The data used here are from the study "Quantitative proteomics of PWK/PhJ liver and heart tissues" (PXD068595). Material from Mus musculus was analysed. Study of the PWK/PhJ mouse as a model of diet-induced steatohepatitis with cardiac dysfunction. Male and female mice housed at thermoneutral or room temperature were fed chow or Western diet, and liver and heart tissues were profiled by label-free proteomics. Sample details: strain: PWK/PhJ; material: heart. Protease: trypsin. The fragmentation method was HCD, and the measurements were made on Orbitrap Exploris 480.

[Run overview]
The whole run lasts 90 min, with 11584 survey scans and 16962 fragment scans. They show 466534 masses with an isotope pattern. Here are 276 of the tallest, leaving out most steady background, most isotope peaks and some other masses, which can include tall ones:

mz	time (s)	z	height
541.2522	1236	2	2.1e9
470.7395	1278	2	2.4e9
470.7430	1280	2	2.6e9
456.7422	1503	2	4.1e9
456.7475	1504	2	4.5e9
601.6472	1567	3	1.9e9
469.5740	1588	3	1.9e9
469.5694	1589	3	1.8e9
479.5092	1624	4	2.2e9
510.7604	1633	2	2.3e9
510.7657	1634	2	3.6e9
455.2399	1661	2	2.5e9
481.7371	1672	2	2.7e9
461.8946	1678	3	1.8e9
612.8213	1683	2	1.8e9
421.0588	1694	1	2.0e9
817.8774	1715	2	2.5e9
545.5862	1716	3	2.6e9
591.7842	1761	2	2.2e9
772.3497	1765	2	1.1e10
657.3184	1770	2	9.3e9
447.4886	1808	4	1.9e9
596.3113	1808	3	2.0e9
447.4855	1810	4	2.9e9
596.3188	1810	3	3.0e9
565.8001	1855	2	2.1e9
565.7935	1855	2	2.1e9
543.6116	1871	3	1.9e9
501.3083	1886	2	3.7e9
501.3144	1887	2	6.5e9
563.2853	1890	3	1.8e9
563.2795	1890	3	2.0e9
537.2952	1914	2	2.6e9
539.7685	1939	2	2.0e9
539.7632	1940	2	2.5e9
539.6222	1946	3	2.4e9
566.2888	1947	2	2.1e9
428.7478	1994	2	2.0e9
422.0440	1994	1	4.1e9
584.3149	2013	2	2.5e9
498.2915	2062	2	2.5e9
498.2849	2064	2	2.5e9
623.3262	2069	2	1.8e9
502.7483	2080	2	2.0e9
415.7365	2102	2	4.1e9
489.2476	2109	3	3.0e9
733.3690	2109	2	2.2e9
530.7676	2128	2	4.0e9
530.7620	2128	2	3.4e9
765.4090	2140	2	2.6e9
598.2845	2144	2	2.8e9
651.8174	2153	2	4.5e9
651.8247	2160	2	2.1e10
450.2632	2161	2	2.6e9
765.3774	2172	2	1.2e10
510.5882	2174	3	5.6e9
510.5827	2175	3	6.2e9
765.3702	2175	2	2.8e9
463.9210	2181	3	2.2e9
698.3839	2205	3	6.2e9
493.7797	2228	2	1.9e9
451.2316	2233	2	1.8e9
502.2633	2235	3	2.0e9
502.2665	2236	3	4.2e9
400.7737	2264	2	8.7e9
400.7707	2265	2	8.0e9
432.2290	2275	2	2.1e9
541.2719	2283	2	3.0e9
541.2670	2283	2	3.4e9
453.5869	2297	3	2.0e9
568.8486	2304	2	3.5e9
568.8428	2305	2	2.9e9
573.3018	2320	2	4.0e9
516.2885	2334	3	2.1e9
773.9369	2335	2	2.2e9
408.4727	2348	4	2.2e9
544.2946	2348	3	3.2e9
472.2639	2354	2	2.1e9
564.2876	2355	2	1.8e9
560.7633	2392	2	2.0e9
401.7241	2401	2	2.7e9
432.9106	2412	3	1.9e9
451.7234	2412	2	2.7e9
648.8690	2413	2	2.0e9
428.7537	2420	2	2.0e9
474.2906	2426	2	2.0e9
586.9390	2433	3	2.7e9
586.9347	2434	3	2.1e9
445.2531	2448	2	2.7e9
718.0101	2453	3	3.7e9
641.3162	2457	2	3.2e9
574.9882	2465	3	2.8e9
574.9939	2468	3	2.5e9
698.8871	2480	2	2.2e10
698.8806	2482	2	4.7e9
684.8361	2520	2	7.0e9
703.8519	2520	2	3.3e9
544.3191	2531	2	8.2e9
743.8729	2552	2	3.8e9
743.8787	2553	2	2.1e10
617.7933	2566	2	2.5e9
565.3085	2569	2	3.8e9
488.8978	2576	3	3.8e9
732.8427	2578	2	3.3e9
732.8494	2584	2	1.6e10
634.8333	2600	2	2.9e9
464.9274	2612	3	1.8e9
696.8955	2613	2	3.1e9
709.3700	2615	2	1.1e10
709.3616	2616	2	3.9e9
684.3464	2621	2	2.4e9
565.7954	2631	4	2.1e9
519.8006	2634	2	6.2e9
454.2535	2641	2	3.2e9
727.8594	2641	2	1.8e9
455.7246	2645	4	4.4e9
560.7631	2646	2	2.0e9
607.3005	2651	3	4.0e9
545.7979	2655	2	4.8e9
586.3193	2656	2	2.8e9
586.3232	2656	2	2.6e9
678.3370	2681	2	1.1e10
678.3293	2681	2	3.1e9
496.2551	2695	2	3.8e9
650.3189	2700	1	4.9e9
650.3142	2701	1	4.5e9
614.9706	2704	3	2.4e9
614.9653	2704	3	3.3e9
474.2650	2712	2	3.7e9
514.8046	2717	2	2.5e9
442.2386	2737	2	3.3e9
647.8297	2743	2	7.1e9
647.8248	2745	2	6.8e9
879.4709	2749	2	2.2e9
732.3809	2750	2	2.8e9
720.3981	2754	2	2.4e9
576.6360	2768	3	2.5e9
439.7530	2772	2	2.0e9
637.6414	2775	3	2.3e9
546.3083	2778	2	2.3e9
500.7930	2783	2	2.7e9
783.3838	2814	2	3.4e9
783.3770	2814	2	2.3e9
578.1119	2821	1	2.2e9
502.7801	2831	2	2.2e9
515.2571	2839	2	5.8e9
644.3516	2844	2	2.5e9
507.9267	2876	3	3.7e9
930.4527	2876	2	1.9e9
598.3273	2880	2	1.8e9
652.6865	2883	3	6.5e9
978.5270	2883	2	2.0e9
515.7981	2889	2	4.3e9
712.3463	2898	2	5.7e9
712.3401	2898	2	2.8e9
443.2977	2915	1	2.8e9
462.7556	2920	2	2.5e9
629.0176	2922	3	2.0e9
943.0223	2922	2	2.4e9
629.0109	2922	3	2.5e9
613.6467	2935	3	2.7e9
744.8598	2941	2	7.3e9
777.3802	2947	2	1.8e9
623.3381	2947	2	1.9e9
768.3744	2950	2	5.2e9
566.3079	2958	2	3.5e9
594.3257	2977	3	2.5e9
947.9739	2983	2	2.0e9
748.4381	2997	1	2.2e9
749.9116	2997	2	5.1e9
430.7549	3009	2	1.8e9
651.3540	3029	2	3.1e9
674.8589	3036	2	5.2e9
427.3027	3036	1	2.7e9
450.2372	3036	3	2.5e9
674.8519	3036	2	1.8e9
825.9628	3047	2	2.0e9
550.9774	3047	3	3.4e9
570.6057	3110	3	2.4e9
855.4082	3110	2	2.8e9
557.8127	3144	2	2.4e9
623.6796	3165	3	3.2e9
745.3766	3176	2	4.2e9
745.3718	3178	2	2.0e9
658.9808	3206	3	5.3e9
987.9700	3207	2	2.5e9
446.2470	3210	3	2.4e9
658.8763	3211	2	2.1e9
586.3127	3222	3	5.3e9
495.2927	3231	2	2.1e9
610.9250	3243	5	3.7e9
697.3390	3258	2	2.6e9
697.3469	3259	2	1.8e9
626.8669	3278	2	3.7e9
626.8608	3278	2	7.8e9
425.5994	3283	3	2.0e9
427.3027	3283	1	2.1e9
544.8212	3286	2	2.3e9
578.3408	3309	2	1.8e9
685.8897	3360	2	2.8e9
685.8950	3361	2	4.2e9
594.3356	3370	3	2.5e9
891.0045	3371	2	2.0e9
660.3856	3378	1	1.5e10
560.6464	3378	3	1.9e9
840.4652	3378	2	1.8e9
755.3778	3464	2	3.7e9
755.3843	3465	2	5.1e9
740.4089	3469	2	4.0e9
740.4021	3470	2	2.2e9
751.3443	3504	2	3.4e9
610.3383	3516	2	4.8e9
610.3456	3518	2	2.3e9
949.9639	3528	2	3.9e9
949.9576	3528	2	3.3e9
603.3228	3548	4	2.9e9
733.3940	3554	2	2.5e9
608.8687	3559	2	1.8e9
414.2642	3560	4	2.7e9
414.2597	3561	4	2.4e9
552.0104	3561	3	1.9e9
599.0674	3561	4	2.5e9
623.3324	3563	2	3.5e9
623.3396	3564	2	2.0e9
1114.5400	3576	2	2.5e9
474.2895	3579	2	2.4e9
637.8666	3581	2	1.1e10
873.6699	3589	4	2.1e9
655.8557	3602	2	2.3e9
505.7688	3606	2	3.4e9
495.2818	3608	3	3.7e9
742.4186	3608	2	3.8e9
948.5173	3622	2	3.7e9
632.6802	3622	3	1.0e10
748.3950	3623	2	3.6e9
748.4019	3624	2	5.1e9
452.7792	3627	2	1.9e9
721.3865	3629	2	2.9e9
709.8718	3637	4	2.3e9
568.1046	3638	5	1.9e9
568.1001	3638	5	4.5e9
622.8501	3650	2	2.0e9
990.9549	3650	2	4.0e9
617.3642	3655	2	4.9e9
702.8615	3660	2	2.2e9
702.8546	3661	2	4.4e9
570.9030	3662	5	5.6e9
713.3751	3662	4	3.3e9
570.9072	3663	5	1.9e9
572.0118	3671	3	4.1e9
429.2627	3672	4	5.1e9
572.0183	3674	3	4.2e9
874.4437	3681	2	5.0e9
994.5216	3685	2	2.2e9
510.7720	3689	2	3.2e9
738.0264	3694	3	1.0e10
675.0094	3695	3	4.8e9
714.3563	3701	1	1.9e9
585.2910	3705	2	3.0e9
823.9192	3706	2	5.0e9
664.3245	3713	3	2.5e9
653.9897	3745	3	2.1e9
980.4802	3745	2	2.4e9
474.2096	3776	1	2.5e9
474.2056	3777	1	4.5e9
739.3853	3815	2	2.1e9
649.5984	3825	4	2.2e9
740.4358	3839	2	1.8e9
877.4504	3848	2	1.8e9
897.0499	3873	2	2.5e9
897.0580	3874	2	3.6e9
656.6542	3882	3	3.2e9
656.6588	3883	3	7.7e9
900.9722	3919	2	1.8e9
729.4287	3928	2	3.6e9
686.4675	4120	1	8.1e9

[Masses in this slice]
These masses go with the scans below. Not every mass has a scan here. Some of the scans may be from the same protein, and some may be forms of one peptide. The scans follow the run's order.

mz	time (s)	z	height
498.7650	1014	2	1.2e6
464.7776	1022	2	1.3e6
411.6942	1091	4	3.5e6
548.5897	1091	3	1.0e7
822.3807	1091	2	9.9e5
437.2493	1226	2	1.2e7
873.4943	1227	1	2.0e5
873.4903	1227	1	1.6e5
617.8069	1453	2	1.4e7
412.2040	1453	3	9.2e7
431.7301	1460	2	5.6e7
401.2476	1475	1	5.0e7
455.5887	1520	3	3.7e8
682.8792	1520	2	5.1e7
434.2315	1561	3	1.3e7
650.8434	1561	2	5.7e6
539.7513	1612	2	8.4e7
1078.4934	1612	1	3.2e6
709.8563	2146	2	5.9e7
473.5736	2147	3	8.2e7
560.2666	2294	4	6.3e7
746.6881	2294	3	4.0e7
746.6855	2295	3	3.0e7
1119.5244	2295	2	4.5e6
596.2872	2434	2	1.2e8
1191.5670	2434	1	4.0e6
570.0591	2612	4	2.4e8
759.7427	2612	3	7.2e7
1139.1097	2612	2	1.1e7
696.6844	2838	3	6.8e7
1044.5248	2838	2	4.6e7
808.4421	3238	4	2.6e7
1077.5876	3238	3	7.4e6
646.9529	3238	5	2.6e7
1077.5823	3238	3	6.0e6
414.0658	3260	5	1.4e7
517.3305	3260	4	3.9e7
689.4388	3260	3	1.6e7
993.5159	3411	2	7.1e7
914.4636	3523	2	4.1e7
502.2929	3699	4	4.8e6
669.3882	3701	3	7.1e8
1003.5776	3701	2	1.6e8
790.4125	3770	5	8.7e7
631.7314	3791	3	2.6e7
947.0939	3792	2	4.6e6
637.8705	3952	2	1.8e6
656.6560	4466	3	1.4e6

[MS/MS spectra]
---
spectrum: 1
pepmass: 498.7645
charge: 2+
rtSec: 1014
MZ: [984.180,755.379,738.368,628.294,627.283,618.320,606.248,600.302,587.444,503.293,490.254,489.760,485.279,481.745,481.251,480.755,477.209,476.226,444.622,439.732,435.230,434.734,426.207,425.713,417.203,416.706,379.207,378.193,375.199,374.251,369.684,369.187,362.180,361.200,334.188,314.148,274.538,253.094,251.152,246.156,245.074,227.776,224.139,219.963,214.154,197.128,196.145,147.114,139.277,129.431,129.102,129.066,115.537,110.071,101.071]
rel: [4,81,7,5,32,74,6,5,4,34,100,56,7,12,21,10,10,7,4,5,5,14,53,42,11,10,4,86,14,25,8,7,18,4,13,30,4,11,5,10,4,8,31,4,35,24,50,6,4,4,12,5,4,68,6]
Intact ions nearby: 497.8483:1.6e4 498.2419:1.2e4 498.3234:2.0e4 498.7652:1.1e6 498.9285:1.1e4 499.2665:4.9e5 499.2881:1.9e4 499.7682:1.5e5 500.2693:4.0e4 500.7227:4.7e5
Proposed sequence: QLHDEARK (0.99)
Protein: Vinculin (Vcl, Q64727)
Fragment matches:
a1	101.071
imm. H	110.071
y1-H2O	129.102
y1	147.114
a2	214.154
b2-H2O	224.139
internal-LH	251.152
internal-HD	253.094
b3-H2O	361.200
b3-NH3	362.180
y6-H2O²⁺	369.187
y6-NH3²⁺	369.684
y3	374.251
y6²⁺	378.193
b3	379.207
b7-H2O²⁺	416.706
b7-NH3²⁺	417.203
b7²⁺	425.713
y7²⁺	434.734
b4-H2O	476.226
b4-NH3	477.209
y4-H2O	485.279
prec-H2O²⁺	489.760
prec-NH3²⁺	490.254
y4	503.293
b5-NH3	606.248
y5	618.320
y6	755.379

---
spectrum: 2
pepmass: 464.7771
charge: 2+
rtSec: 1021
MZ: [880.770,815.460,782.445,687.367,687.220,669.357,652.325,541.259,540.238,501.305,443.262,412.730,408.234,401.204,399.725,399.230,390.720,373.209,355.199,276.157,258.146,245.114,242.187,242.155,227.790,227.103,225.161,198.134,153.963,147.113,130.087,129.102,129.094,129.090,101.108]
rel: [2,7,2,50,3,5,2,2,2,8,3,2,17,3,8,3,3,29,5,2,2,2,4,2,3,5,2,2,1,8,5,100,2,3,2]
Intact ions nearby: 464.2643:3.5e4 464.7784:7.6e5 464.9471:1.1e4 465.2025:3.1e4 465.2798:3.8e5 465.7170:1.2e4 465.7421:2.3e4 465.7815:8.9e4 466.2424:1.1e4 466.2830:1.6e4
Proposed sequence: LKGEKPEK (0.99)
Protein: Triadin (Trdn, E9Q9K5)
Fragment matches:
imm. K	101.108
y1-H2O	129.102
y1-NH3	130.087
y1	147.113
b2-NH3	225.161
internal-PE	227.103
b2	242.187
y2-H2O	258.146
y2	276.157
y3-H2O	355.199
y3	373.209
y7-H2O²⁺	399.230
y7-NH3²⁺	399.725
y7²⁺	408.234
internal-KGEK	443.262
y4	501.305
y6-H2O	669.357
y6	687.367
b7	782.445
y7	815.460

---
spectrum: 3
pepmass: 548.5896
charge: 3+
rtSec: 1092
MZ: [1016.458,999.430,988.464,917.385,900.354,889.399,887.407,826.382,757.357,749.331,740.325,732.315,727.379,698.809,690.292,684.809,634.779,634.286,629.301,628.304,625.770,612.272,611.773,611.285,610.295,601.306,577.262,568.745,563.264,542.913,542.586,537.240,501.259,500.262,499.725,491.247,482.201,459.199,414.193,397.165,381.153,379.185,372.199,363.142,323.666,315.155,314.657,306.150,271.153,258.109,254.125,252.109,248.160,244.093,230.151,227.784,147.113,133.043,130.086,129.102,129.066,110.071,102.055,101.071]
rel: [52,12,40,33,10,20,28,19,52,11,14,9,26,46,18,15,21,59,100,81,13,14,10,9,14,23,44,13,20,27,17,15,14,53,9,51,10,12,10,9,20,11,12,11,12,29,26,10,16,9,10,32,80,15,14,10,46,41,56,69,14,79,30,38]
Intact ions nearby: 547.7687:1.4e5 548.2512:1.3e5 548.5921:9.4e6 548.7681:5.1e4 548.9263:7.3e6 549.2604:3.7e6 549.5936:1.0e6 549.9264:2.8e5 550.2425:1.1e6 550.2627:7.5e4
Proposed sequence: NRTQEQC(cam)VHNETK (0.99)
Protein: Dynamin-like GTPase OPA1, mitochondrial (Opa1, P58281)
Fragment matches:
imm. Q	101.071
imm. E	102.055
imm. H	110.071
y1-H2O	129.102
y1-NH3	130.086
imm. C(cam)	133.043
y1	147.113
y2-H2O	230.151
internal-NE	244.093
y2	248.160
internal-HN	252.109
b2-NH3	254.125
internal-QE	258.109
b2	271.153
b5-H2O²⁺	306.150
y5²⁺	314.657
b5²⁺	315.155
internal-HNE-H2O	363.142
b3	372.199
b6²⁺	379.185
internal-HNE	381.153
internal-C(cam)VH	397.165
b7²⁺	459.199
internal-HNET	482.201
y4	491.247
b8-H2O²⁺	499.725
b4	500.262
prec-H2O³⁺	542.586
prec-NH3³⁺	542.913
b9-NH3²⁺	568.745
b9²⁺	577.262
a5	601.306
y5-H2O	610.295
b5-H2O	611.285
b5-NH3	612.272
b10-NH3²⁺	625.770
y5	628.304
b5	629.301
b10²⁺	634.286
b11-NH3²⁺	690.292
b11²⁺	698.809
y6	727.379
b6-NH3	740.325
b12²⁺	749.331
b6	757.357
y7	887.407
a7	889.399
b7-NH3	900.354
b7	917.385
a8	988.464
b8-NH3	999.430
b8	1016.458

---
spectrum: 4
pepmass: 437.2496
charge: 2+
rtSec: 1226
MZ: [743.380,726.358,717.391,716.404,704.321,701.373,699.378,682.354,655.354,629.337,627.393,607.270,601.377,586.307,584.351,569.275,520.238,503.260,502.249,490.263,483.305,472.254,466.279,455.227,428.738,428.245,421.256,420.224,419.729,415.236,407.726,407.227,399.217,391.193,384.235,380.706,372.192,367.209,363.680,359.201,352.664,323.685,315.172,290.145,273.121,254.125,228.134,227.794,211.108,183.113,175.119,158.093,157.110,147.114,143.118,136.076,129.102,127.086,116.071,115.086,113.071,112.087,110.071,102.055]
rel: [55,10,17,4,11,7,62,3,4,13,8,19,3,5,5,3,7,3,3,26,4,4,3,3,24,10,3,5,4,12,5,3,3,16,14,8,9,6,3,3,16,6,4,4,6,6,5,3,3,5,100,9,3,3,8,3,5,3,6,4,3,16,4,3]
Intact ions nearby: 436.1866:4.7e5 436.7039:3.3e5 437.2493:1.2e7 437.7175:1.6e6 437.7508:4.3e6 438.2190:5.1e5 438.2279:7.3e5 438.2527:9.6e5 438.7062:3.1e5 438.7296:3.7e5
Proposed sequence: INRVTDR (0.99)
Protein: 2-oxoglutarate dehydrogenase complex component E1 (Ogdh, Q60597)
Fragment matches:
imm. R-NH3	112.087
y1-H2O	157.110
y1-NH3	158.093
y1	175.119
b2-NH3	211.108
b2	228.134
y2-NH3	273.121
y2	290.145
y5-NH3²⁺	315.172
y5²⁺	323.685
b3-NH3	367.209
y6-NH3²⁺	372.192
y6²⁺	380.706
b3	384.235
y3	391.193
prec-H2O²⁺	428.245
prec-NH3²⁺	428.738
b4-NH3	466.279
y4-H2O	472.254
b4	483.305
y4	490.263
b5	584.351
y5-NH3	629.337
b6-NH3	682.354
b6	699.378
y6-NH3	743.380

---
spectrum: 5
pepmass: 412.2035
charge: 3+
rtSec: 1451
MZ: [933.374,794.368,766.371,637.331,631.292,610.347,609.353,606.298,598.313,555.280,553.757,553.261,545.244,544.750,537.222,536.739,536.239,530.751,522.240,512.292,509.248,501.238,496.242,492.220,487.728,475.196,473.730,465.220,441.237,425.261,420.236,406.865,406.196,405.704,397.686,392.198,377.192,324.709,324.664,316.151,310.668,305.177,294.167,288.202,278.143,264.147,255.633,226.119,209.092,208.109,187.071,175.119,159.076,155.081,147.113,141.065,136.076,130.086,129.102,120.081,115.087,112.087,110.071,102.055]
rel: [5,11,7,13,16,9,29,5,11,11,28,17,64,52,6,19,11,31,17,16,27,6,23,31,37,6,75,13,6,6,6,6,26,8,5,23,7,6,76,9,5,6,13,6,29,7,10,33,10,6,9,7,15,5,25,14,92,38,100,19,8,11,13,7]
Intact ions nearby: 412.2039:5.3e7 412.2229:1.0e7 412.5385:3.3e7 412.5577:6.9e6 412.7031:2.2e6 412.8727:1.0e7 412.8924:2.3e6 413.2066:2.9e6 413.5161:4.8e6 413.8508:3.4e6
Proposed sequence: RGYDRYYNK (0.99)
Protein: ATP synthase F(0) complex subunit f, mitochondrial (Atp5mf, P56135)
Fragment matches:
imm. R-NH3	112.087
y1-H2O	129.102
y1-NH3	130.086
imm. Y	136.076
y1	147.113
b5-NH3²⁺	316.151
b5²⁺	324.664
b3	377.192
b6-NH3²⁺	397.686
b6²⁺	406.196
b4-NH3	475.196
b7²⁺	487.728
b4	492.220
y8-H2O²⁺	530.751
b8-NH3²⁺	536.239
b8²⁺	544.750
b5-NH3	631.292
Likely co-fragmented peptide: RHFNAPSHIR, 3+, precursor 412.22. Ions: y1 175.119, y2 288.202, b2 294.167, y3 425.261, b3 441.237, y4 512.292, b4 555.280

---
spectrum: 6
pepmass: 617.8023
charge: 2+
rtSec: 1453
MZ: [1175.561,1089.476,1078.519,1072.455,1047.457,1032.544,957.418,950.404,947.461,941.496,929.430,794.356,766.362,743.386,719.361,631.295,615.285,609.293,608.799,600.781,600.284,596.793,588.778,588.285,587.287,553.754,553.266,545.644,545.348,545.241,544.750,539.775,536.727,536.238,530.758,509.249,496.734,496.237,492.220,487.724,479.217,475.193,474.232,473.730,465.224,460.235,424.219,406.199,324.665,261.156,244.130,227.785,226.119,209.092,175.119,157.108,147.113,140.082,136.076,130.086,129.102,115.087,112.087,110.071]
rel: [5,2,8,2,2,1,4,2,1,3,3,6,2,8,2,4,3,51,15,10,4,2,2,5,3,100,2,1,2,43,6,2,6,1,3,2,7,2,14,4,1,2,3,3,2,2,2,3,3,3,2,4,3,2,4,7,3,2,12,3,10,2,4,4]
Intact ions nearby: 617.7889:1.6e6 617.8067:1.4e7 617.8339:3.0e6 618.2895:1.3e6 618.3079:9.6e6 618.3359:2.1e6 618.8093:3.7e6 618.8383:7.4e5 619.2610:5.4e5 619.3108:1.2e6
The same neutral mass as scan 5, at another charge and at about the same time. Shared peaks include that scan's b4, b5²⁺, b6²⁺, b7²⁺, b8²⁺ and y1.
Proposed sequence: RGYDRYYNK (0.99)
Protein: ATP synthase F(0) complex subunit f, mitochondrial (Atp5mf, P56135)
Fragment matches:
imm. R-NH3	112.087
y1-H2O	129.102
y1-NH3	130.086
imm. Y	136.076
y1	147.113
y2-NH3	244.130
y2	261.156
b5²⁺	324.665
b6²⁺	406.199
y3	424.219
b4-NH3	475.193
b7-NH3²⁺	479.217
b7²⁺	487.724
b4	492.220
b8-NH3²⁺	536.238
b8²⁺	544.750
y4	587.287
prec-H2O²⁺	608.799
prec-NH3²⁺	609.293
b5-NH3	631.295
y5	743.386
b6-NH3	794.356
b7-NH3	957.418

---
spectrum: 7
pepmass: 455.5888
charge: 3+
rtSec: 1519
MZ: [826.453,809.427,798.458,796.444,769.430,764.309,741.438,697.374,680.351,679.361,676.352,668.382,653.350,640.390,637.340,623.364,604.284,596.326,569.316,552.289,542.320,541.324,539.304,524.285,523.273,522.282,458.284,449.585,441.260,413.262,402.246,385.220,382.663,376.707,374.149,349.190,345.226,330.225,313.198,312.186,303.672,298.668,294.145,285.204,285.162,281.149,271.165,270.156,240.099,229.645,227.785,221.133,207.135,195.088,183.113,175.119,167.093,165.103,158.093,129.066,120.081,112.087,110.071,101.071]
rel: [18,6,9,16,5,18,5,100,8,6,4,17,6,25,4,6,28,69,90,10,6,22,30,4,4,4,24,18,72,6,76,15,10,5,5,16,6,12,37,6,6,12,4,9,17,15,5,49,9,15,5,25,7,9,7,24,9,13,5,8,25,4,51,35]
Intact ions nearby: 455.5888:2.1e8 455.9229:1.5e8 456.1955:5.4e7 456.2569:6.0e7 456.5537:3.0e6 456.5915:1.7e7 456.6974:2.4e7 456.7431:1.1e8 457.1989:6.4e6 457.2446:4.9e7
Proposed sequence: RGVQQVTGHGGLR (0.99)
Protein: NADH dehydrogenase [ubiquinone] 1 alpha subcomplex subunit 12 (Ndufa12, Q7TMF3)
Fragment matches:
imm. Q	101.071
imm. H	110.071
imm. R-NH3	112.087
y1-NH3	158.093
internal-GH-CO	167.093
y1	175.119
internal-GH	195.088
b4²⁺	221.133
y5²⁺	270.156
b5²⁺	285.162
a3	285.204
y6²⁺	298.668
b3	313.198
y3	345.226
y7²⁺	349.190
b7-NH3²⁺	376.707
b7²⁺	385.220
y4	402.246
a4	413.262
b4	441.260
prec-H2O³⁺	449.585
y5-NH3	522.282
y5	539.304
a5	541.324
b5-NH3	552.289
b5	569.316
y6	596.326
a6	640.390
b6	668.382
y7-H2O	679.361
y7-NH3	680.351
y7	697.374
a7	741.438
b7	769.430
y8	796.444
a8	798.458
b8-NH3	809.427
b8	826.453

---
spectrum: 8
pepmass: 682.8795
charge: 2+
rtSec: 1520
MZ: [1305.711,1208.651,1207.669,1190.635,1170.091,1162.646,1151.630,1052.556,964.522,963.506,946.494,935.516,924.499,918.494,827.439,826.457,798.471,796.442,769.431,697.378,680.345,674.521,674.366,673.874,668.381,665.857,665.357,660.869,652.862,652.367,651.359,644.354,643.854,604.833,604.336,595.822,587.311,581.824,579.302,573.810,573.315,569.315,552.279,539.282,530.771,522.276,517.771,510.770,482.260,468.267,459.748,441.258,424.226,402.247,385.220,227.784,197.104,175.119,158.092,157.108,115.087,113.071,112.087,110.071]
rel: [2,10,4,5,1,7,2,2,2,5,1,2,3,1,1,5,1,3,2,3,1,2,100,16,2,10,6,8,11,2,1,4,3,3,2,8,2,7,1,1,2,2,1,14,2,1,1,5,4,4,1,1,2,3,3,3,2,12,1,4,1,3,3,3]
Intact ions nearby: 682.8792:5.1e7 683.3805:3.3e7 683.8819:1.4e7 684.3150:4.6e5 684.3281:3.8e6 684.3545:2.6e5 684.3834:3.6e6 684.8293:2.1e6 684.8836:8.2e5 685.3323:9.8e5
Same neutral mass as scan 7, at another charge and at about the same time. Shared peaks include scan 7's b6, b7, b7²⁺, b8, y1, y4, y7 and y8.
Proposed sequence: RGVQQVTGHGGLR (0.99)
Protein: NADH dehydrogenase [ubiquinone] 1 alpha subcomplex subunit 12 (Ndufa12, Q7TMF3)
Fragment matches:
imm. H	110.071
imm. R-NH3	112.087
y1-H2O	157.108
y1-NH3	158.092
y1	175.119
b2-NH3	197.104
b7²⁺	385.220
y4	402.247
b4-NH3	424.226
b4	441.258
b9²⁺	482.260
b10²⁺	510.770
y5-NH3	522.276
b11-NH3²⁺	530.771
b11²⁺	539.282
b5	569.315
y6-NH3	579.302
b12-NH3²⁺	587.311
b12²⁺	595.822
y12²⁺	604.833
b6-NH3	651.359
b6	668.381
prec-H2O²⁺	673.874
prec-NH3²⁺	674.366
y7-NH3	680.345
y7	697.378
b7	769.431
y8	796.442
b8	826.457
y9	924.499
a9	935.516
b9-NH3	946.494
b9	963.506
y10	1052.556
y11	1151.630
a12	1162.646
b12	1190.635
y12	1208.651

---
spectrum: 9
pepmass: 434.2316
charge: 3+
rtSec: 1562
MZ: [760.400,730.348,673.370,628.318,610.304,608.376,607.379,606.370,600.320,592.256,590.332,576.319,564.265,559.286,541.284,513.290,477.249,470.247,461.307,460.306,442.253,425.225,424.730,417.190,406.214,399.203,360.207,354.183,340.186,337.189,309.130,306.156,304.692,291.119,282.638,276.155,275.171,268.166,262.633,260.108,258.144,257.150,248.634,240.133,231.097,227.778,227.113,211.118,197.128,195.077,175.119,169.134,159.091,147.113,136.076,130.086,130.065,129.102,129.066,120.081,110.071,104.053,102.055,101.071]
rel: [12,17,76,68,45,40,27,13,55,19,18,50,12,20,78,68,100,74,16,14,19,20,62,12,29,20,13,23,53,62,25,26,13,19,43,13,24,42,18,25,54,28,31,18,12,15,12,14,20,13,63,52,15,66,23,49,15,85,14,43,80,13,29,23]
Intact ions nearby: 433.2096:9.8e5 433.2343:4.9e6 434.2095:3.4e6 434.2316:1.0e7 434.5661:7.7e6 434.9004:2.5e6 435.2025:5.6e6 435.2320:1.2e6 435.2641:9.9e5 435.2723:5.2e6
Proposed sequence: ARGQGASPVAMQK (0.99)
Protein: Vinculin (Vcl, Q64727)
Fragment matches:
imm. Q	101.071
imm. M	104.053
internal-GA	129.066
y1-H2O	129.102
y1-NH3	130.086
y1	147.113
internal-PV-CO	169.134
internal-PV	197.128
b2-NH3	211.118
b5-NH3²⁺	227.113
y2-NH3	258.144
internal-MQ	260.108
b6-NH3²⁺	262.633
internal-PVA	268.166
y2	275.171
y6²⁺	337.189
b8-H2O²⁺	354.183
internal-PVAM	399.203
y3	406.214
a5	442.253
b5	470.247
y4	477.249
a6	513.290
b6	541.284
y5-NH3	559.286
y5	576.319
a7	600.320
b7-H2O	610.304
b7	628.318
y6	673.370
y7	760.400

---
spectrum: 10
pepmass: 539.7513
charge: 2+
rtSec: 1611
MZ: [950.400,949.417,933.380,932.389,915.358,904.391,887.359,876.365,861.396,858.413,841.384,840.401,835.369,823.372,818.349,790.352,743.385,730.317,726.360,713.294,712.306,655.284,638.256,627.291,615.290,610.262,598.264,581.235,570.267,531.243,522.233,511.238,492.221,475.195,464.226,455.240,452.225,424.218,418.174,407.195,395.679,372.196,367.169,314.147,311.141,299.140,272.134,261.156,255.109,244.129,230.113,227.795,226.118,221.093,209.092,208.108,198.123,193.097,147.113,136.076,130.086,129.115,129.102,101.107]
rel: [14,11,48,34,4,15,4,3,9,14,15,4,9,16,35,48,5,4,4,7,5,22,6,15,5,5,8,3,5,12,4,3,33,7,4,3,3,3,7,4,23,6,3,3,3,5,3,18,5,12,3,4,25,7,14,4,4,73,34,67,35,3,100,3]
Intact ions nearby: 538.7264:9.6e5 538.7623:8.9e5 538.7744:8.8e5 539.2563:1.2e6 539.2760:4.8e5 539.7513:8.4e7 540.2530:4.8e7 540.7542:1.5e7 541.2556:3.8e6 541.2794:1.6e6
Relative to scan 6, the neutral mass is about 156.10 Da lighter. The peaks in common include that scan's y1, y2, y3 and y5.
Proposed sequence: GYDRYYNK (0.99)
Protein: ATP synthase F(0) complex subunit f, mitochondrial (Atp5mf, P56135)
Fragment matches:
imm. K	101.107
y1-H2O	129.102
imm. R	129.115
y1-NH3	130.086
imm. Y	136.076
y1	147.113
a2	193.097
b2	221.093
y2-NH3	244.129
y2	261.156
internal-DR	272.134
y5²⁺	372.196
y3-NH3	407.195
y3	424.218
a4	464.226
b4-NH3	475.195
b4	492.221
y7²⁺	511.238
prec-NH3²⁺	531.243
internal-YDRY	598.264
a5	627.291
b5-NH3	638.256
b5	655.284
y5-NH3	726.360
y5	743.385
a6	790.352
b6	818.349
y6-H2O	840.401
y6-NH3	841.384
y6	858.413
a7	904.391
b7-NH3	915.358
b7	932.389

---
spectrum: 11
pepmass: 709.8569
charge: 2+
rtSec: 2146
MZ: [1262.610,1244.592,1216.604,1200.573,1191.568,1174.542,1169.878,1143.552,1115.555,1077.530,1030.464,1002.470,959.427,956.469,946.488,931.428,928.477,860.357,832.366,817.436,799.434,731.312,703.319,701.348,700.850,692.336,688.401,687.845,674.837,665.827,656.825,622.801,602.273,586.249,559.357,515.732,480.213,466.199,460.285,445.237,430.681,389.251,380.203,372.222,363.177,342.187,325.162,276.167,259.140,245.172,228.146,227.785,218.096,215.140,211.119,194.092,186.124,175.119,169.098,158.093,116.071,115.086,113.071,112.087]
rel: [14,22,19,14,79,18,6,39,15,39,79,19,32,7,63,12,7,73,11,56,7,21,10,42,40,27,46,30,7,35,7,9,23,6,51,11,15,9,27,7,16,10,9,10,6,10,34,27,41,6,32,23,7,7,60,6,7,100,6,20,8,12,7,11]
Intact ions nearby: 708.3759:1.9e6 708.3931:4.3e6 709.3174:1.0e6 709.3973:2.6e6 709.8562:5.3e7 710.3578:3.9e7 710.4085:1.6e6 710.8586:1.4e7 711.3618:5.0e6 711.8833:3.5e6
Proposed sequence: ARNMEEEVAITR (0.99)
Protein: 2-oxoglutarate dehydrogenase complex component E1 (Ogdh, Q60597)
Fragment matches:
imm. R-NH3	112.087
y1-NH3	158.093
y1	175.119
b2-NH3	211.119
internal-IT	215.140
b2	228.146
y2-NH3	259.140
y2	276.167
b3-NH3	325.162
b3	342.187
y3-NH3	372.222
y3	389.251
b7²⁺	430.681
y4	460.285
b8²⁺	480.213
b9²⁺	515.732
y5	559.357
b5	602.273
b11²⁺	622.801
y11-NH3²⁺	665.827
y6	688.401
prec-H2O²⁺	700.850
prec-NH3²⁺	701.348
a6	703.319
b6	731.312
y7-H2O	799.434
y7	817.436
a7	832.366
b7	860.357
y8-H2O	928.477
a8	931.428
y8	946.488
b8	959.427
a9	1002.470
b9	1030.464
y9	1077.530
a10	1115.555
b10	1143.552
y10-NH3	1174.542
y10	1191.568
a11	1216.604
b11	1244.592

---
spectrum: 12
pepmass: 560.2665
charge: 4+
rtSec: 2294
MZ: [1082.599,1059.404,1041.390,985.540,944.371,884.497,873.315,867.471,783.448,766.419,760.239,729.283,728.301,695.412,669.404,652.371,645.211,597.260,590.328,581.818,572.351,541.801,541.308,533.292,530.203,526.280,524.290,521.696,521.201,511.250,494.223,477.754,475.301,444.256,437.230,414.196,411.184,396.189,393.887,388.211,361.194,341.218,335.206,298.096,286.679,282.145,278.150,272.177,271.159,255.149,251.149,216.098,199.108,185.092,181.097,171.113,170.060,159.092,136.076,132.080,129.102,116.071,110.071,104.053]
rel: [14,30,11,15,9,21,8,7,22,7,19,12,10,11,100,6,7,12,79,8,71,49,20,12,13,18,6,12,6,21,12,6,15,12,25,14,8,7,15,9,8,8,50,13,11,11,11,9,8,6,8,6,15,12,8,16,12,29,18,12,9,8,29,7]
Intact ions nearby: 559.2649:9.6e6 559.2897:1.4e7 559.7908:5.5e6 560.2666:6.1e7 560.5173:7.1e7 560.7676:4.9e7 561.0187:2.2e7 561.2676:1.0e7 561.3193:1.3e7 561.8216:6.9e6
Proposed sequence: WLHC(cam)MTDDPPTTNPPTARK (0.99)
Protein: NADH dehydrogenase [ubiquinone] 1 alpha subcomplex subunit 12 (Ndufa12, Q7TMF3)
Fragment matches:
imm. M	104.053
imm. H	110.071
y1-H2O	129.102
imm. W	159.092
internal-PT-CO	171.113
internal-PT-H2O	181.097
internal-PT	199.108
internal-TN	216.098
internal-LH	251.149
a2	272.177
y5²⁺	286.679
internal-HC(cam)	298.096
y6²⁺	335.206
y11³⁺	393.887
internal-LHC(cam)	411.184
internal-PTTN	414.196
b3	437.230
y4	475.301
internal-PPTTN	511.250
b8-H2O²⁺	521.201
b8²⁺	530.203
y10-NH3²⁺	533.292
y10²⁺	541.801
y5	572.351
y11-NH3²⁺	581.818
y11²⁺	590.328
b4	597.260
y6	669.404
b5	728.301
y7-NH3	766.419
y7	783.448
y8-NH3	867.471
y8	884.497
b7	944.371
y9	985.540
b8-H2O	1041.390
b8	1059.404
y10	1082.599

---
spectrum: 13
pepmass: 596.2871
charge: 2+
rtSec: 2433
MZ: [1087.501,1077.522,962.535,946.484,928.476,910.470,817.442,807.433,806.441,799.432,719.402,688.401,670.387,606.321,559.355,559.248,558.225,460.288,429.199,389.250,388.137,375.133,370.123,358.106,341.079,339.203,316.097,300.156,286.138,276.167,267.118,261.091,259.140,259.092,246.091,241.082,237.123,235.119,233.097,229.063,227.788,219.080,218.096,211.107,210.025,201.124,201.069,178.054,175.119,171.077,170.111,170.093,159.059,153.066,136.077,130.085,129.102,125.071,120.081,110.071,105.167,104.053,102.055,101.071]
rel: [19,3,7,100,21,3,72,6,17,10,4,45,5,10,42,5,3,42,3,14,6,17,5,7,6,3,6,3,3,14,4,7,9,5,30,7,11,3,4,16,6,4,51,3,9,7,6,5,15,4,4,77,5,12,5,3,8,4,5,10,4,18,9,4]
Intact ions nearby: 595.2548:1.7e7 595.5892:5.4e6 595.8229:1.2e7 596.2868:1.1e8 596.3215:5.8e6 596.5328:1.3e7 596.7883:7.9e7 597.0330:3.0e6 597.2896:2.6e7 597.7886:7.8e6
Compared with scan 11, this peptide measures about 227.14 Da lighter. Shared peaks include scan 11's y2, y3, y4, y5, y6, y7, y8 and y9. Shifted by that mass: that scan's b5 to 375.133 (b3 here).
Proposed sequence: NMEEEVAITR (0.99)
Protein: 2-oxoglutarate dehydrogenase complex component E1 (Ogdh, Q60597)
Fragment matches:
imm. E	102.055
imm. M	104.053
y1	175.119
a2	218.096
b2-NH3	229.063
internal-ME-CO	233.097
internal-EE-H2O	241.082
b2	246.091
internal-EE	259.092
y2-NH3	259.140
internal-ME	261.091
y2	276.167
internal-EVA	300.156
b3-NH3	358.106
internal-EEE-H2O	370.123
b3	375.133
internal-EEE	388.137
y3	389.250
internal-EEVA	429.199
y4	460.288
y5	559.355
y6-H2O	670.387
y6	688.401
y7-H2O	799.432
y7	817.442
y8-H2O	928.476
y8	946.484
y9	1077.522

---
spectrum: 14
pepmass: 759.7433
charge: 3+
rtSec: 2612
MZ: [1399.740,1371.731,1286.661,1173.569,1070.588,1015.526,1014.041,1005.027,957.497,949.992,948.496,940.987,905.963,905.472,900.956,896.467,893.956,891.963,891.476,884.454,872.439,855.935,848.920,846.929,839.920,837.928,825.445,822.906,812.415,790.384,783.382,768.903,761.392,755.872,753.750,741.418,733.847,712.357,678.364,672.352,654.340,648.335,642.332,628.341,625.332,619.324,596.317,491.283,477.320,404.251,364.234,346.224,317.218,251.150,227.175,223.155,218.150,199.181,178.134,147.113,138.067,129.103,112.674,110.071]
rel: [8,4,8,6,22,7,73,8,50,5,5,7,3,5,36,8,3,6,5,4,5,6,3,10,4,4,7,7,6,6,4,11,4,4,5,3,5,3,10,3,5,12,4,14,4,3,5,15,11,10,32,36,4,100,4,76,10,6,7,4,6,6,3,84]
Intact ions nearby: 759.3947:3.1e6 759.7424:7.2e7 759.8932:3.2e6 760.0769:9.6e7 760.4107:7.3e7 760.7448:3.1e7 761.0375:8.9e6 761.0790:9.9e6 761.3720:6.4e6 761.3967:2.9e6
Proposed sequence: HLIIGVSSDRGLC(cam)GAIHSSVAK (0.99)
Protein: ATP synthase F(1) complex subunit gamma, mitochondrial (Atp5f1c, Q91VR2)
Fragment matches:
imm. H	110.071
y1-H2O	129.103
y1	147.113
internal-LI-CO	199.181
y2	218.150
a2	223.155
internal-LI	227.175
b2	251.150
y3	317.218
b3-H2O	346.224
b3	364.234
y4	404.251
b4	477.320
y5	491.283
y6	628.341
y13²⁺	678.364
y7	741.418
b15²⁺	768.903
y16²⁺	822.906
b16²⁺	825.445
y17²⁺	872.439
y18²⁺	900.956
y19-H2O²⁺	948.496
y19²⁺	957.497
y20-H2O²⁺	1005.027
y20²⁺	1014.041
y21²⁺	1070.588

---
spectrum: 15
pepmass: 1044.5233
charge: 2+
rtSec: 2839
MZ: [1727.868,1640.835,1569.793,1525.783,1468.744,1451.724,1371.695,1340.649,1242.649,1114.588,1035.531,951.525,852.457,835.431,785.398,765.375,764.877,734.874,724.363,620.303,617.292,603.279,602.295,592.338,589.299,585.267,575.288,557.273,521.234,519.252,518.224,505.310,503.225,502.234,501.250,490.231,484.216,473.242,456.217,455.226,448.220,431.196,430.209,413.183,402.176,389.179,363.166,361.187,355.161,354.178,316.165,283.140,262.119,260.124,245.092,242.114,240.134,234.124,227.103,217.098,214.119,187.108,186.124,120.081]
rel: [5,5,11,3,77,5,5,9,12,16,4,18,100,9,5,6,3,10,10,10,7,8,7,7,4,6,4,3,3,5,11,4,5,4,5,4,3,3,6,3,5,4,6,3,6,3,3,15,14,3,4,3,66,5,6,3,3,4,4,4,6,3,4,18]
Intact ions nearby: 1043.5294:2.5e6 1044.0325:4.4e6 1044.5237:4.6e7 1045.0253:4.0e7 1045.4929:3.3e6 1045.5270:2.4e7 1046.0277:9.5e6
Proposed sequence: FNVSATPEQYVPYSTTRK (0.99)
Protein: NADH dehydrogenase [ubiquinone] 1 alpha subcomplex subunit 12 (Ndufa12, Q7TMF3)
Fragment matches:
imm. F	120.081
internal-NV-CO	186.124
internal-VS	187.108
internal-NV	214.119
internal-PE	227.103
a2	234.124
internal-SAT-H2O	242.114
b2-NH3	245.092
internal-SAT	260.124
b2	262.119
internal-PEQ	355.161
b3	361.187
b4-H2O	430.209
b4-NH3	431.196
b4	448.220
b5-H2O	501.250
b5-NH3	502.234
y4	505.310
internal-PEQY	518.224
b5	519.252
y5	592.338
b6-H2O	602.295
b6-NH3	603.279
internal-PEQYV	617.292
b6	620.303
y12²⁺	734.874
y13²⁺	785.398
y7-NH3	835.431
y7	852.457
y8	951.525
y9	1114.588
y10	1242.649
y11	1371.695
y12-NH3	1451.724
y12	1468.744
y13	1569.793
y14	1640.835
y15	1727.868

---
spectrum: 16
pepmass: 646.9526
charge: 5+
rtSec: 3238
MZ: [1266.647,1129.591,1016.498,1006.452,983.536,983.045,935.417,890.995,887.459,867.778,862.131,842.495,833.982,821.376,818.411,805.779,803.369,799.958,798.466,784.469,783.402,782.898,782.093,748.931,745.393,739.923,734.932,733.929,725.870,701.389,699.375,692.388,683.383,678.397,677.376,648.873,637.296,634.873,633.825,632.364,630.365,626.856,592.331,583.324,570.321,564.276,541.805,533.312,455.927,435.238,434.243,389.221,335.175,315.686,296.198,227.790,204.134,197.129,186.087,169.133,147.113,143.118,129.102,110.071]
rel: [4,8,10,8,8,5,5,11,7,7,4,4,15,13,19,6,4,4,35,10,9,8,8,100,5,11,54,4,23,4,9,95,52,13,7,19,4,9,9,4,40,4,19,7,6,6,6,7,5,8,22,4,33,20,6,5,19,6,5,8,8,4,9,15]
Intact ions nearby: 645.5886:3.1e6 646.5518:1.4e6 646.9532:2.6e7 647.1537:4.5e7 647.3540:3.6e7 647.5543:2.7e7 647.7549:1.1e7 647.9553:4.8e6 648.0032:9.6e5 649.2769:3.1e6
Proposed sequence: INRVTDRNITLSLVANPSHLEAADPVVMGK (0.99)
Protein: 2-oxoglutarate dehydrogenase complex component E1 (Ogdh, Q60597)
Fragment matches:
imm. H	110.071
y1-H2O	129.102
y1	147.113
internal-PV-CO	169.133
internal-AN	186.087
internal-PV	197.129
y2	204.134
internal-PVV	296.198
y6²⁺	315.686
y3	335.175
y4	434.243
internal-PSHL	435.238
y5	533.312
b9²⁺	541.805
internal-PSHLE	564.276
b10-H2O²⁺	583.324
b10²⁺	592.331
y6	630.365
y12²⁺	633.825
b11²⁺	648.873
b12-H2O²⁺	683.383
b12²⁺	692.388
b6	699.375
b19³⁺	701.389
y14²⁺	725.870
b13-H2O²⁺	739.923
y7	745.393
b13²⁺	748.931
b21³⁺	782.093
y15²⁺	782.898
y15²⁺ isotope	783.402
b14²⁺	798.466
b22³⁺	805.779
y16²⁺	818.411
b15²⁺	833.982
y9	887.459
b18²⁺	983.045
y10	1016.498
y11	1129.591
y12	1266.647

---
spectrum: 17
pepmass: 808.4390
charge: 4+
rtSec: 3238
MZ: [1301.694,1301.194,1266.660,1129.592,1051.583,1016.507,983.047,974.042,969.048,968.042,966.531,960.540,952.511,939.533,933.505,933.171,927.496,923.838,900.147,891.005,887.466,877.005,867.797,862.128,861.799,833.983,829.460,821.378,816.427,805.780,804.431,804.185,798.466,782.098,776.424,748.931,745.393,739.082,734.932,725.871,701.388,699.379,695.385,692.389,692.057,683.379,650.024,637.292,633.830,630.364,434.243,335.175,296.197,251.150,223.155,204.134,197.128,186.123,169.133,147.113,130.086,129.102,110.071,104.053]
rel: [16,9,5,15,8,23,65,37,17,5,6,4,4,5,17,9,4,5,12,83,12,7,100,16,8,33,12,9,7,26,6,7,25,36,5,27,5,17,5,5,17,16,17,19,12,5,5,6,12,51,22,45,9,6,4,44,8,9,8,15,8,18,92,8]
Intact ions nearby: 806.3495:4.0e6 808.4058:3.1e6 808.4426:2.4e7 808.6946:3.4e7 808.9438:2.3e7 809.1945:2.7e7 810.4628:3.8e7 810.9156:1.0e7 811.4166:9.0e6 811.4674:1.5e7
Same neutral mass as scan 16, at another charge and at about the same time. The peaks in common include scan 16's y6, y7, y9, y10, y11, y12, y12²⁺ and y14²⁺.
Proposed sequence: INRVTDRNITLSLVANPSHLEAADPVVMGK (0.99)
Protein: 2-oxoglutarate dehydrogenase complex component E1 (Ogdh, Q60597)
Fragment matches:
imm. M	104.053
imm. H	110.071
y1-H2O	129.102
y1-NH3	130.086
y1	147.113
internal-PV-CO	169.133
y2-H2O	186.123
internal-PV	197.128
y2	204.134
internal-HL-CO	223.155
internal-HL	251.150
internal-PVV	296.197
y3	335.175
y4	434.243
y6	630.364
y12²⁺	633.830
b12²⁺	692.389
b6	699.379
b19³⁺	701.388
y14²⁺	725.871
b20³⁺	739.082
y7	745.393
b13²⁺	748.931
b21³⁺	782.098
b14²⁺	798.466
prec-NH3⁴⁺	804.185
prec-NH3⁴⁺ isotope	804.431
b22³⁺	805.780
y8	816.427
b23³⁺	829.460
b15²⁺	833.983
b24³⁺	867.797
y9	887.466
b16²⁺	891.005
b25³⁺	900.147
b26³⁺	933.171
b26³⁺ isotope	933.505
b17²⁺	939.533
b18-H2O²⁺	974.042
b18²⁺	983.047
y10	1016.507
b19²⁺	1051.583
y11	1129.592
y12	1266.660
b24²⁺	1301.194
b24²⁺ isotope	1301.694

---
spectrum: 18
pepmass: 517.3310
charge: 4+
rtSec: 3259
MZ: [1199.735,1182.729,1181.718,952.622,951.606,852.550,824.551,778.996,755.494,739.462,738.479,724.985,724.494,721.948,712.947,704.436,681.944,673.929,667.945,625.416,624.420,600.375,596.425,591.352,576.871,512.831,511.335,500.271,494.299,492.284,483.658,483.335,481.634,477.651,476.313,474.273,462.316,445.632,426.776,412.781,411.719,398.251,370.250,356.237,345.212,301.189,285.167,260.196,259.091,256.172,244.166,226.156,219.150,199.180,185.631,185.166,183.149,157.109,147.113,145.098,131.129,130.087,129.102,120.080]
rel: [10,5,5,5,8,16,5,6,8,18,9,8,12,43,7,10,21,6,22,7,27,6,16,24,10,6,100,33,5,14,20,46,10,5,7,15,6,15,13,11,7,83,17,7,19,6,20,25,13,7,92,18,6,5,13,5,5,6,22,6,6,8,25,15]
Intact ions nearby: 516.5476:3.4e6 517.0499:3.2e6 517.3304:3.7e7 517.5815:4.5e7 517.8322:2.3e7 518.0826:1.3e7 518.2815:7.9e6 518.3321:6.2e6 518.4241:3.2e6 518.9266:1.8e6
Proposed sequence: RQILLPFRKPLIVFTPK (0.99)
Protein: 2-oxoglutarate dehydrogenase complex component E1 (Ogdh, Q60597)
Fragment matches:
imm. F	120.080
y1-H2O	129.102
y1-NH3	130.087
y1	147.113
y2-H2O	226.156
y2	244.166
b4²⁺	256.172
b2	285.167
y3	345.212
b3	398.251
y4-H2O	474.273
y12³⁺	481.634
y4	492.284
b4	511.335
b8²⁺	512.831
b9²⁺	576.871
y5	591.352
a5	596.425
b5	624.420
b11²⁺	681.944
y6	704.436
y12-H2O²⁺	712.947
y12²⁺	721.948
b12²⁺	738.479
internal-PFRKPL	739.462
b14-H2O²⁺	852.550
b16-H2O²⁺	951.606

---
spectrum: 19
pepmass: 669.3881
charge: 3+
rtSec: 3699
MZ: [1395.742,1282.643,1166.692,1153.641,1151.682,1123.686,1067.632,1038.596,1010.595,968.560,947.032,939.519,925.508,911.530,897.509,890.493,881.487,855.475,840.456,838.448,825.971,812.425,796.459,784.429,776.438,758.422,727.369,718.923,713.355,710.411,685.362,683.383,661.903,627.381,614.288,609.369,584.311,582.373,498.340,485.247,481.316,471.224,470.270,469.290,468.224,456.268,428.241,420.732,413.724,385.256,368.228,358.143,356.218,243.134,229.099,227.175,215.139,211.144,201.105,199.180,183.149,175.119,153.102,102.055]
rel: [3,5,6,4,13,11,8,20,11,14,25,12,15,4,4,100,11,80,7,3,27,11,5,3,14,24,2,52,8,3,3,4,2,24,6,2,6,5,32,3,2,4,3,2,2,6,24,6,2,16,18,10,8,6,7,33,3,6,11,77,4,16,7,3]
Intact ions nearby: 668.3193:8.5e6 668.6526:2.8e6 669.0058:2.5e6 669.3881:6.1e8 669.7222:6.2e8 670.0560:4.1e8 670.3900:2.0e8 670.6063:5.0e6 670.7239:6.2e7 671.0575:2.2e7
Proposed sequence: LLEVDNRVVLPMELPIR (0.99)
Protein: Cytochrome c oxidase subunit 2 (Mtco2, P00405)
Fragment matches:
imm. E	102.055
y1	175.119
internal-LP-CO	183.149
a2	199.180
internal-PM-CO	201.105
internal-LP	211.144
internal-LE-CO	215.139
b2	227.175
internal-PM	229.099
internal-LE	243.134
b3	356.218
internal-PME	358.143
y3-NH3	368.228
y3	385.256
b7²⁺	420.732
y7²⁺	428.241
internal-NRVV	469.290
b8²⁺	470.270
internal-LPME	471.224
y4-NH3	481.316
internal-VDNR	485.247
y4	498.340
y5-H2O	609.369
y5	627.381
y11²⁺	661.903
y12-NH3²⁺	710.411
y12²⁺	718.923
y6	758.422
y13²⁺	776.438
y14²⁺	825.971
y7-NH3	838.448
b7	840.456
y7	855.475
y15-H2O²⁺	881.487
y15²⁺	890.493
a8	911.530
b8	939.519
y16²⁺	947.032
y8	968.560
a9	1010.595
b9	1038.596
y9	1067.632
a10	1123.686
b10	1151.682
y10	1166.692

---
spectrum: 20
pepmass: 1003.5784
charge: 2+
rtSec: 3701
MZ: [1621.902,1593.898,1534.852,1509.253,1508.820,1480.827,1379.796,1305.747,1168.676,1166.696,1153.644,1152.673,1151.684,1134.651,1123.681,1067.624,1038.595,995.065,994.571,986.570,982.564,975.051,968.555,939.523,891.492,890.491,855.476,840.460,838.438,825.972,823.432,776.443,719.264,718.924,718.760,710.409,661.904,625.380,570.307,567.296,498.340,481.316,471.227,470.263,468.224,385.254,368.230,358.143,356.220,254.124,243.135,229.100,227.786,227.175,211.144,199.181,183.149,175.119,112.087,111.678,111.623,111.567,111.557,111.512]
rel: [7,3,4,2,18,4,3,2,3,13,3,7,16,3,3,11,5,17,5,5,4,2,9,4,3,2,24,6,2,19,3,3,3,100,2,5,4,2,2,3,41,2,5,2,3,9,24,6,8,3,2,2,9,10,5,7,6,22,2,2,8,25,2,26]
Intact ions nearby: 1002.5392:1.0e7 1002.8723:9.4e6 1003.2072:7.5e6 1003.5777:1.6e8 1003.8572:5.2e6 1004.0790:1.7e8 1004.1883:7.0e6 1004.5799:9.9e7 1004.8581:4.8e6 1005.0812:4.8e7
The same neutral mass as scan 19, in a different charge state and at about the same time. Shared peaks include scan 19's y8, y9, y10, y11²⁺, y12²⁺, y13²⁺, y14²⁺ and y15²⁺.
Proposed sequence: LLEVDNRVVLPMELPIR (0.99)
Protein: Cytochrome c oxidase subunit 2 (Mtco2, P00405)
Fragment matches:
imm. R-NH3	112.087
y1	175.119
internal-LP-CO	183.149
a2	199.181
internal-LP	211.144
b2	227.175
internal-PM	229.100
internal-LE	243.135
b3	356.220
internal-PME	358.143
y3-NH3	368.230
y3	385.254
b8²⁺	470.263
internal-LPME	471.227
y4-NH3	481.316
y4	498.340
b5	570.307
y11²⁺	661.904
y12-NH3²⁺	710.409
y12²⁺	718.924
y13²⁺	776.443
b7-NH3	823.432
y14²⁺	825.972
y7-NH3	838.438
b7	840.460
y7	855.476
y15²⁺	890.491
b8	939.523
y8	968.555
prec-H2O²⁺	994.571
prec-NH3²⁺	995.065
b9	1038.595
y9	1067.624
a10	1123.681
b10-NH3	1134.651
b10	1151.684
y10	1166.696
y11-NH3	1305.747
b12	1379.796
a13	1480.827
b13	1508.820
y13-NH3	1534.852
a14	1593.898
b14	1621.902

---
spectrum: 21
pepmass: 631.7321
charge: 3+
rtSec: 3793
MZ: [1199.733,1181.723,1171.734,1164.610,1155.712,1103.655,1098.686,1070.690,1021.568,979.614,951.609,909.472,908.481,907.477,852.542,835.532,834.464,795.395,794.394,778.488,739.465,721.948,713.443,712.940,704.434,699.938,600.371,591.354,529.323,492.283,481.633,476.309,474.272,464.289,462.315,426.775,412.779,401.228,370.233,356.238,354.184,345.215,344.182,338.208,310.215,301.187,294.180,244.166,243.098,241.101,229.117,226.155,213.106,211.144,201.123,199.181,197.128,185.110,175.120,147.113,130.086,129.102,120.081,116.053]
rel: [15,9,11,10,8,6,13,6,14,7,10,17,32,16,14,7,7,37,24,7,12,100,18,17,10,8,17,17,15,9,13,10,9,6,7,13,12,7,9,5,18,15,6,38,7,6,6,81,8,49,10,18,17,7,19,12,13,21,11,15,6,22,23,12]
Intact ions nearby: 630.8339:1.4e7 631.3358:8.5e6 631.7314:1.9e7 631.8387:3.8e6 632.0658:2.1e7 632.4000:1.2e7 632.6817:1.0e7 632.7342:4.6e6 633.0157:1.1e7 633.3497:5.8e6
Compared with scan 18, the neutral mass is about 173.12 Da lighter. Recurring here: scan 18's y1, y2, y3, y4, y5, y6 and y12²⁺. Moved by the same mass: that scan's b4 to 338.208 (b3 here).
Proposed sequence: (pyro)-QILLPFRKPLIVFTPK (0.99)
Protein: 2-oxoglutarate dehydrogenase complex component E1 (Ogdh, Q60597)
Fragment matches:
imm. F	120.081
y1-H2O	129.102
y1-NH3	130.086
y1	147.113
a2	197.128
internal-LP	211.144
y2-H2O	226.155
y2	244.166
a3	310.215
b3	338.208
y3	345.215
internal-PFR	401.228
y4-H2O	474.272
y4	492.283
internal-PFRK	529.323
y5	591.354
y6	704.434
y12-H2O²⁺	712.940
y12-H2O²⁺ isotope	713.443
y12²⁺	721.948
internal-PFRKPL	739.465
y13²⁺	778.488
a8	951.609
b8	979.614
b10-H2O	1171.734

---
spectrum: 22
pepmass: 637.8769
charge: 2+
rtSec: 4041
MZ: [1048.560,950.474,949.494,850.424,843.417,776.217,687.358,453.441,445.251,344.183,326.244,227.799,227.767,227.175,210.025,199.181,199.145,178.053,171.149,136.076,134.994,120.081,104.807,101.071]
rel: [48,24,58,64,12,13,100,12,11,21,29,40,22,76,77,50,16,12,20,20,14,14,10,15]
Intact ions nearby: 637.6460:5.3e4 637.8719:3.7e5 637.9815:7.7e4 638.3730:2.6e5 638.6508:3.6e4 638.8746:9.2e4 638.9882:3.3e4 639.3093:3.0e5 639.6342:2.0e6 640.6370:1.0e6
Proposed sequence: none found

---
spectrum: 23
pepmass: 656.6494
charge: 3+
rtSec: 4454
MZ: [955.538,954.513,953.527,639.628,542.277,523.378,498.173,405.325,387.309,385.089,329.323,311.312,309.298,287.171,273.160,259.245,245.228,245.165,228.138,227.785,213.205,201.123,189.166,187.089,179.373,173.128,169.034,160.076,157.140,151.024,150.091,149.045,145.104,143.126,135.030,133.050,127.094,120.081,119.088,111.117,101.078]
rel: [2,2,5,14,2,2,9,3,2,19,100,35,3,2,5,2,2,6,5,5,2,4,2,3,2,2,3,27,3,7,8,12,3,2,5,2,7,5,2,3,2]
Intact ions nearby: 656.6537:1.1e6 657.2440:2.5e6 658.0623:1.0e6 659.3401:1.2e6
Proposed sequence: no confident match

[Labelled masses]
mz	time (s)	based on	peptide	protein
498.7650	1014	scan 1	QLHDEARK	Vcl
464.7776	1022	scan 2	LKGEKPEK	Trdn
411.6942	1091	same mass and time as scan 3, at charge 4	NRTQEQC(cam)VHNETK	Opa1
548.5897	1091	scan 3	NRTQEQC(cam)VHNETK	Opa1
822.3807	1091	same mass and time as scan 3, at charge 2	NRTQEQC(cam)VHNETK	Opa1
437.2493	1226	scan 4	INRVTDR	Ogdh
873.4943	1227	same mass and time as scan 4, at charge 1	INRVTDR	Ogdh
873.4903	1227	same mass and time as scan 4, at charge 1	INRVTDR	Ogdh
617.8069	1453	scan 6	RGYDRYYNK	Atp5mf
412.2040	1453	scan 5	RGYDRYYNK	Atp5mf
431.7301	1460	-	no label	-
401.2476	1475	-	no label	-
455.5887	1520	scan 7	RGVQQVTGHGGLR	Ndufa12
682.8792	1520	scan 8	RGVQQVTGHGGLR	Ndufa12
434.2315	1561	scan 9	ARGQGASPVAMQK	Vcl
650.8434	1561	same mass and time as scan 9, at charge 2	ARGQGASPVAMQK	Vcl
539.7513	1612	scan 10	GYDRYYNK	Atp5mf
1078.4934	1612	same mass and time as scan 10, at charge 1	GYDRYYNK	Atp5mf
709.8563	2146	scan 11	ARNMEEEVAITR	Ogdh
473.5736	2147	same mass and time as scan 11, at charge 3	ARNMEEEVAITR	Ogdh
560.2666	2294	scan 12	WLHC(cam)MTDDPPTTNPPTARK	Ndufa12
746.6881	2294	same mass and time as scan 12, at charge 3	WLHC(cam)MTDDPPTTNPPTARK	Ndufa12
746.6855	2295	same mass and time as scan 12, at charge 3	WLHC(cam)MTDDPPTTNPPTARK	Ndufa12
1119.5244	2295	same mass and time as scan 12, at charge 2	WLHC(cam)MTDDPPTTNPPTARK	Ndufa12
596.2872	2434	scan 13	NMEEEVAITR	Ogdh
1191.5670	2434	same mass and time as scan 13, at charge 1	NMEEEVAITR	Ogdh
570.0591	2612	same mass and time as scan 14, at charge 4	HLIIGVSSDRGLC(cam)GAIHSSVAK	Atp5f1c
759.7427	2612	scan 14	HLIIGVSSDRGLC(cam)GAIHSSVAK	Atp5f1c
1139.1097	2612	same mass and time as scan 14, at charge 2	HLIIGVSSDRGLC(cam)GAIHSSVAK	Atp5f1c
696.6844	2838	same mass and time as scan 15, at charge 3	FNVSATPEQYVPYSTTRK	Ndufa12
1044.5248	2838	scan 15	FNVSATPEQYVPYSTTRK	Ndufa12
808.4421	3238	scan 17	INRVTDRNITLSLVANPSHLEAADPVVMGK	Ogdh
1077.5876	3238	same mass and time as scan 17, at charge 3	INRVTDRNITLSLVANPSHLEAADPVVMGK	Ogdh
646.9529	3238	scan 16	INRVTDRNITLSLVANPSHLEAADPVVMGK	Ogdh
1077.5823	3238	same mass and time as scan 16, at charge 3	INRVTDRNITLSLVANPSHLEAADPVVMGK	Ogdh
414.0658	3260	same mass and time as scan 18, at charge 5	RQILLPFRKPLIVFTPK	Ogdh
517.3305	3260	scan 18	RQILLPFRKPLIVFTPK	Ogdh
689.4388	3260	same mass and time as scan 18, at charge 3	RQILLPFRKPLIVFTPK	Ogdh
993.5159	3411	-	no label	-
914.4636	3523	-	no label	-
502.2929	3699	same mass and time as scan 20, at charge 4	LLEVDNRVVLPMELPIR	Mtco2
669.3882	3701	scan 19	LLEVDNRVVLPMELPIR	Mtco2
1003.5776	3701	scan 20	LLEVDNRVVLPMELPIR	Mtco2
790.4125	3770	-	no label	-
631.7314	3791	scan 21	(pyro)-QILLPFRKPLIVFTPK	Ogdh
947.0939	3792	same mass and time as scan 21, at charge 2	(pyro)-QILLPFRKPLIVFTPK	Ogdh
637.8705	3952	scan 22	no label	-
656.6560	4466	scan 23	no label	-

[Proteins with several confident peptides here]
- Scans 1 and 9: 2 peptides of Vinculin (Vcl, Q64727). These scans cover residues 340-352 and 904-911 of its 1066 residues.
- Scans 4, 11, 13, 16, 17, 18 and 21: 6 peptides of 2-oxoglutarate dehydrogenase complex component E1 (Ogdh, Q60597). These scans cover residues 358-387, 844-860 and 918-929 of its 1023 residues.
- Scans 5, 6 and 10: 2 peptides of ATP synthase F(0) complex subunit f, mitochondrial (Atp5mf, P56135). These scans cover residues 40-48 of its 88 residues.
- Scans 7, 8, 12 and 15: 3 peptides of NADH dehydrogenase [ubiquinone] 1 alpha subcomplex subunit 12 (Ndufa12, Q7TMF3). These scans cover residues 9-21, 89-107 and 115-132 of its 145 residues.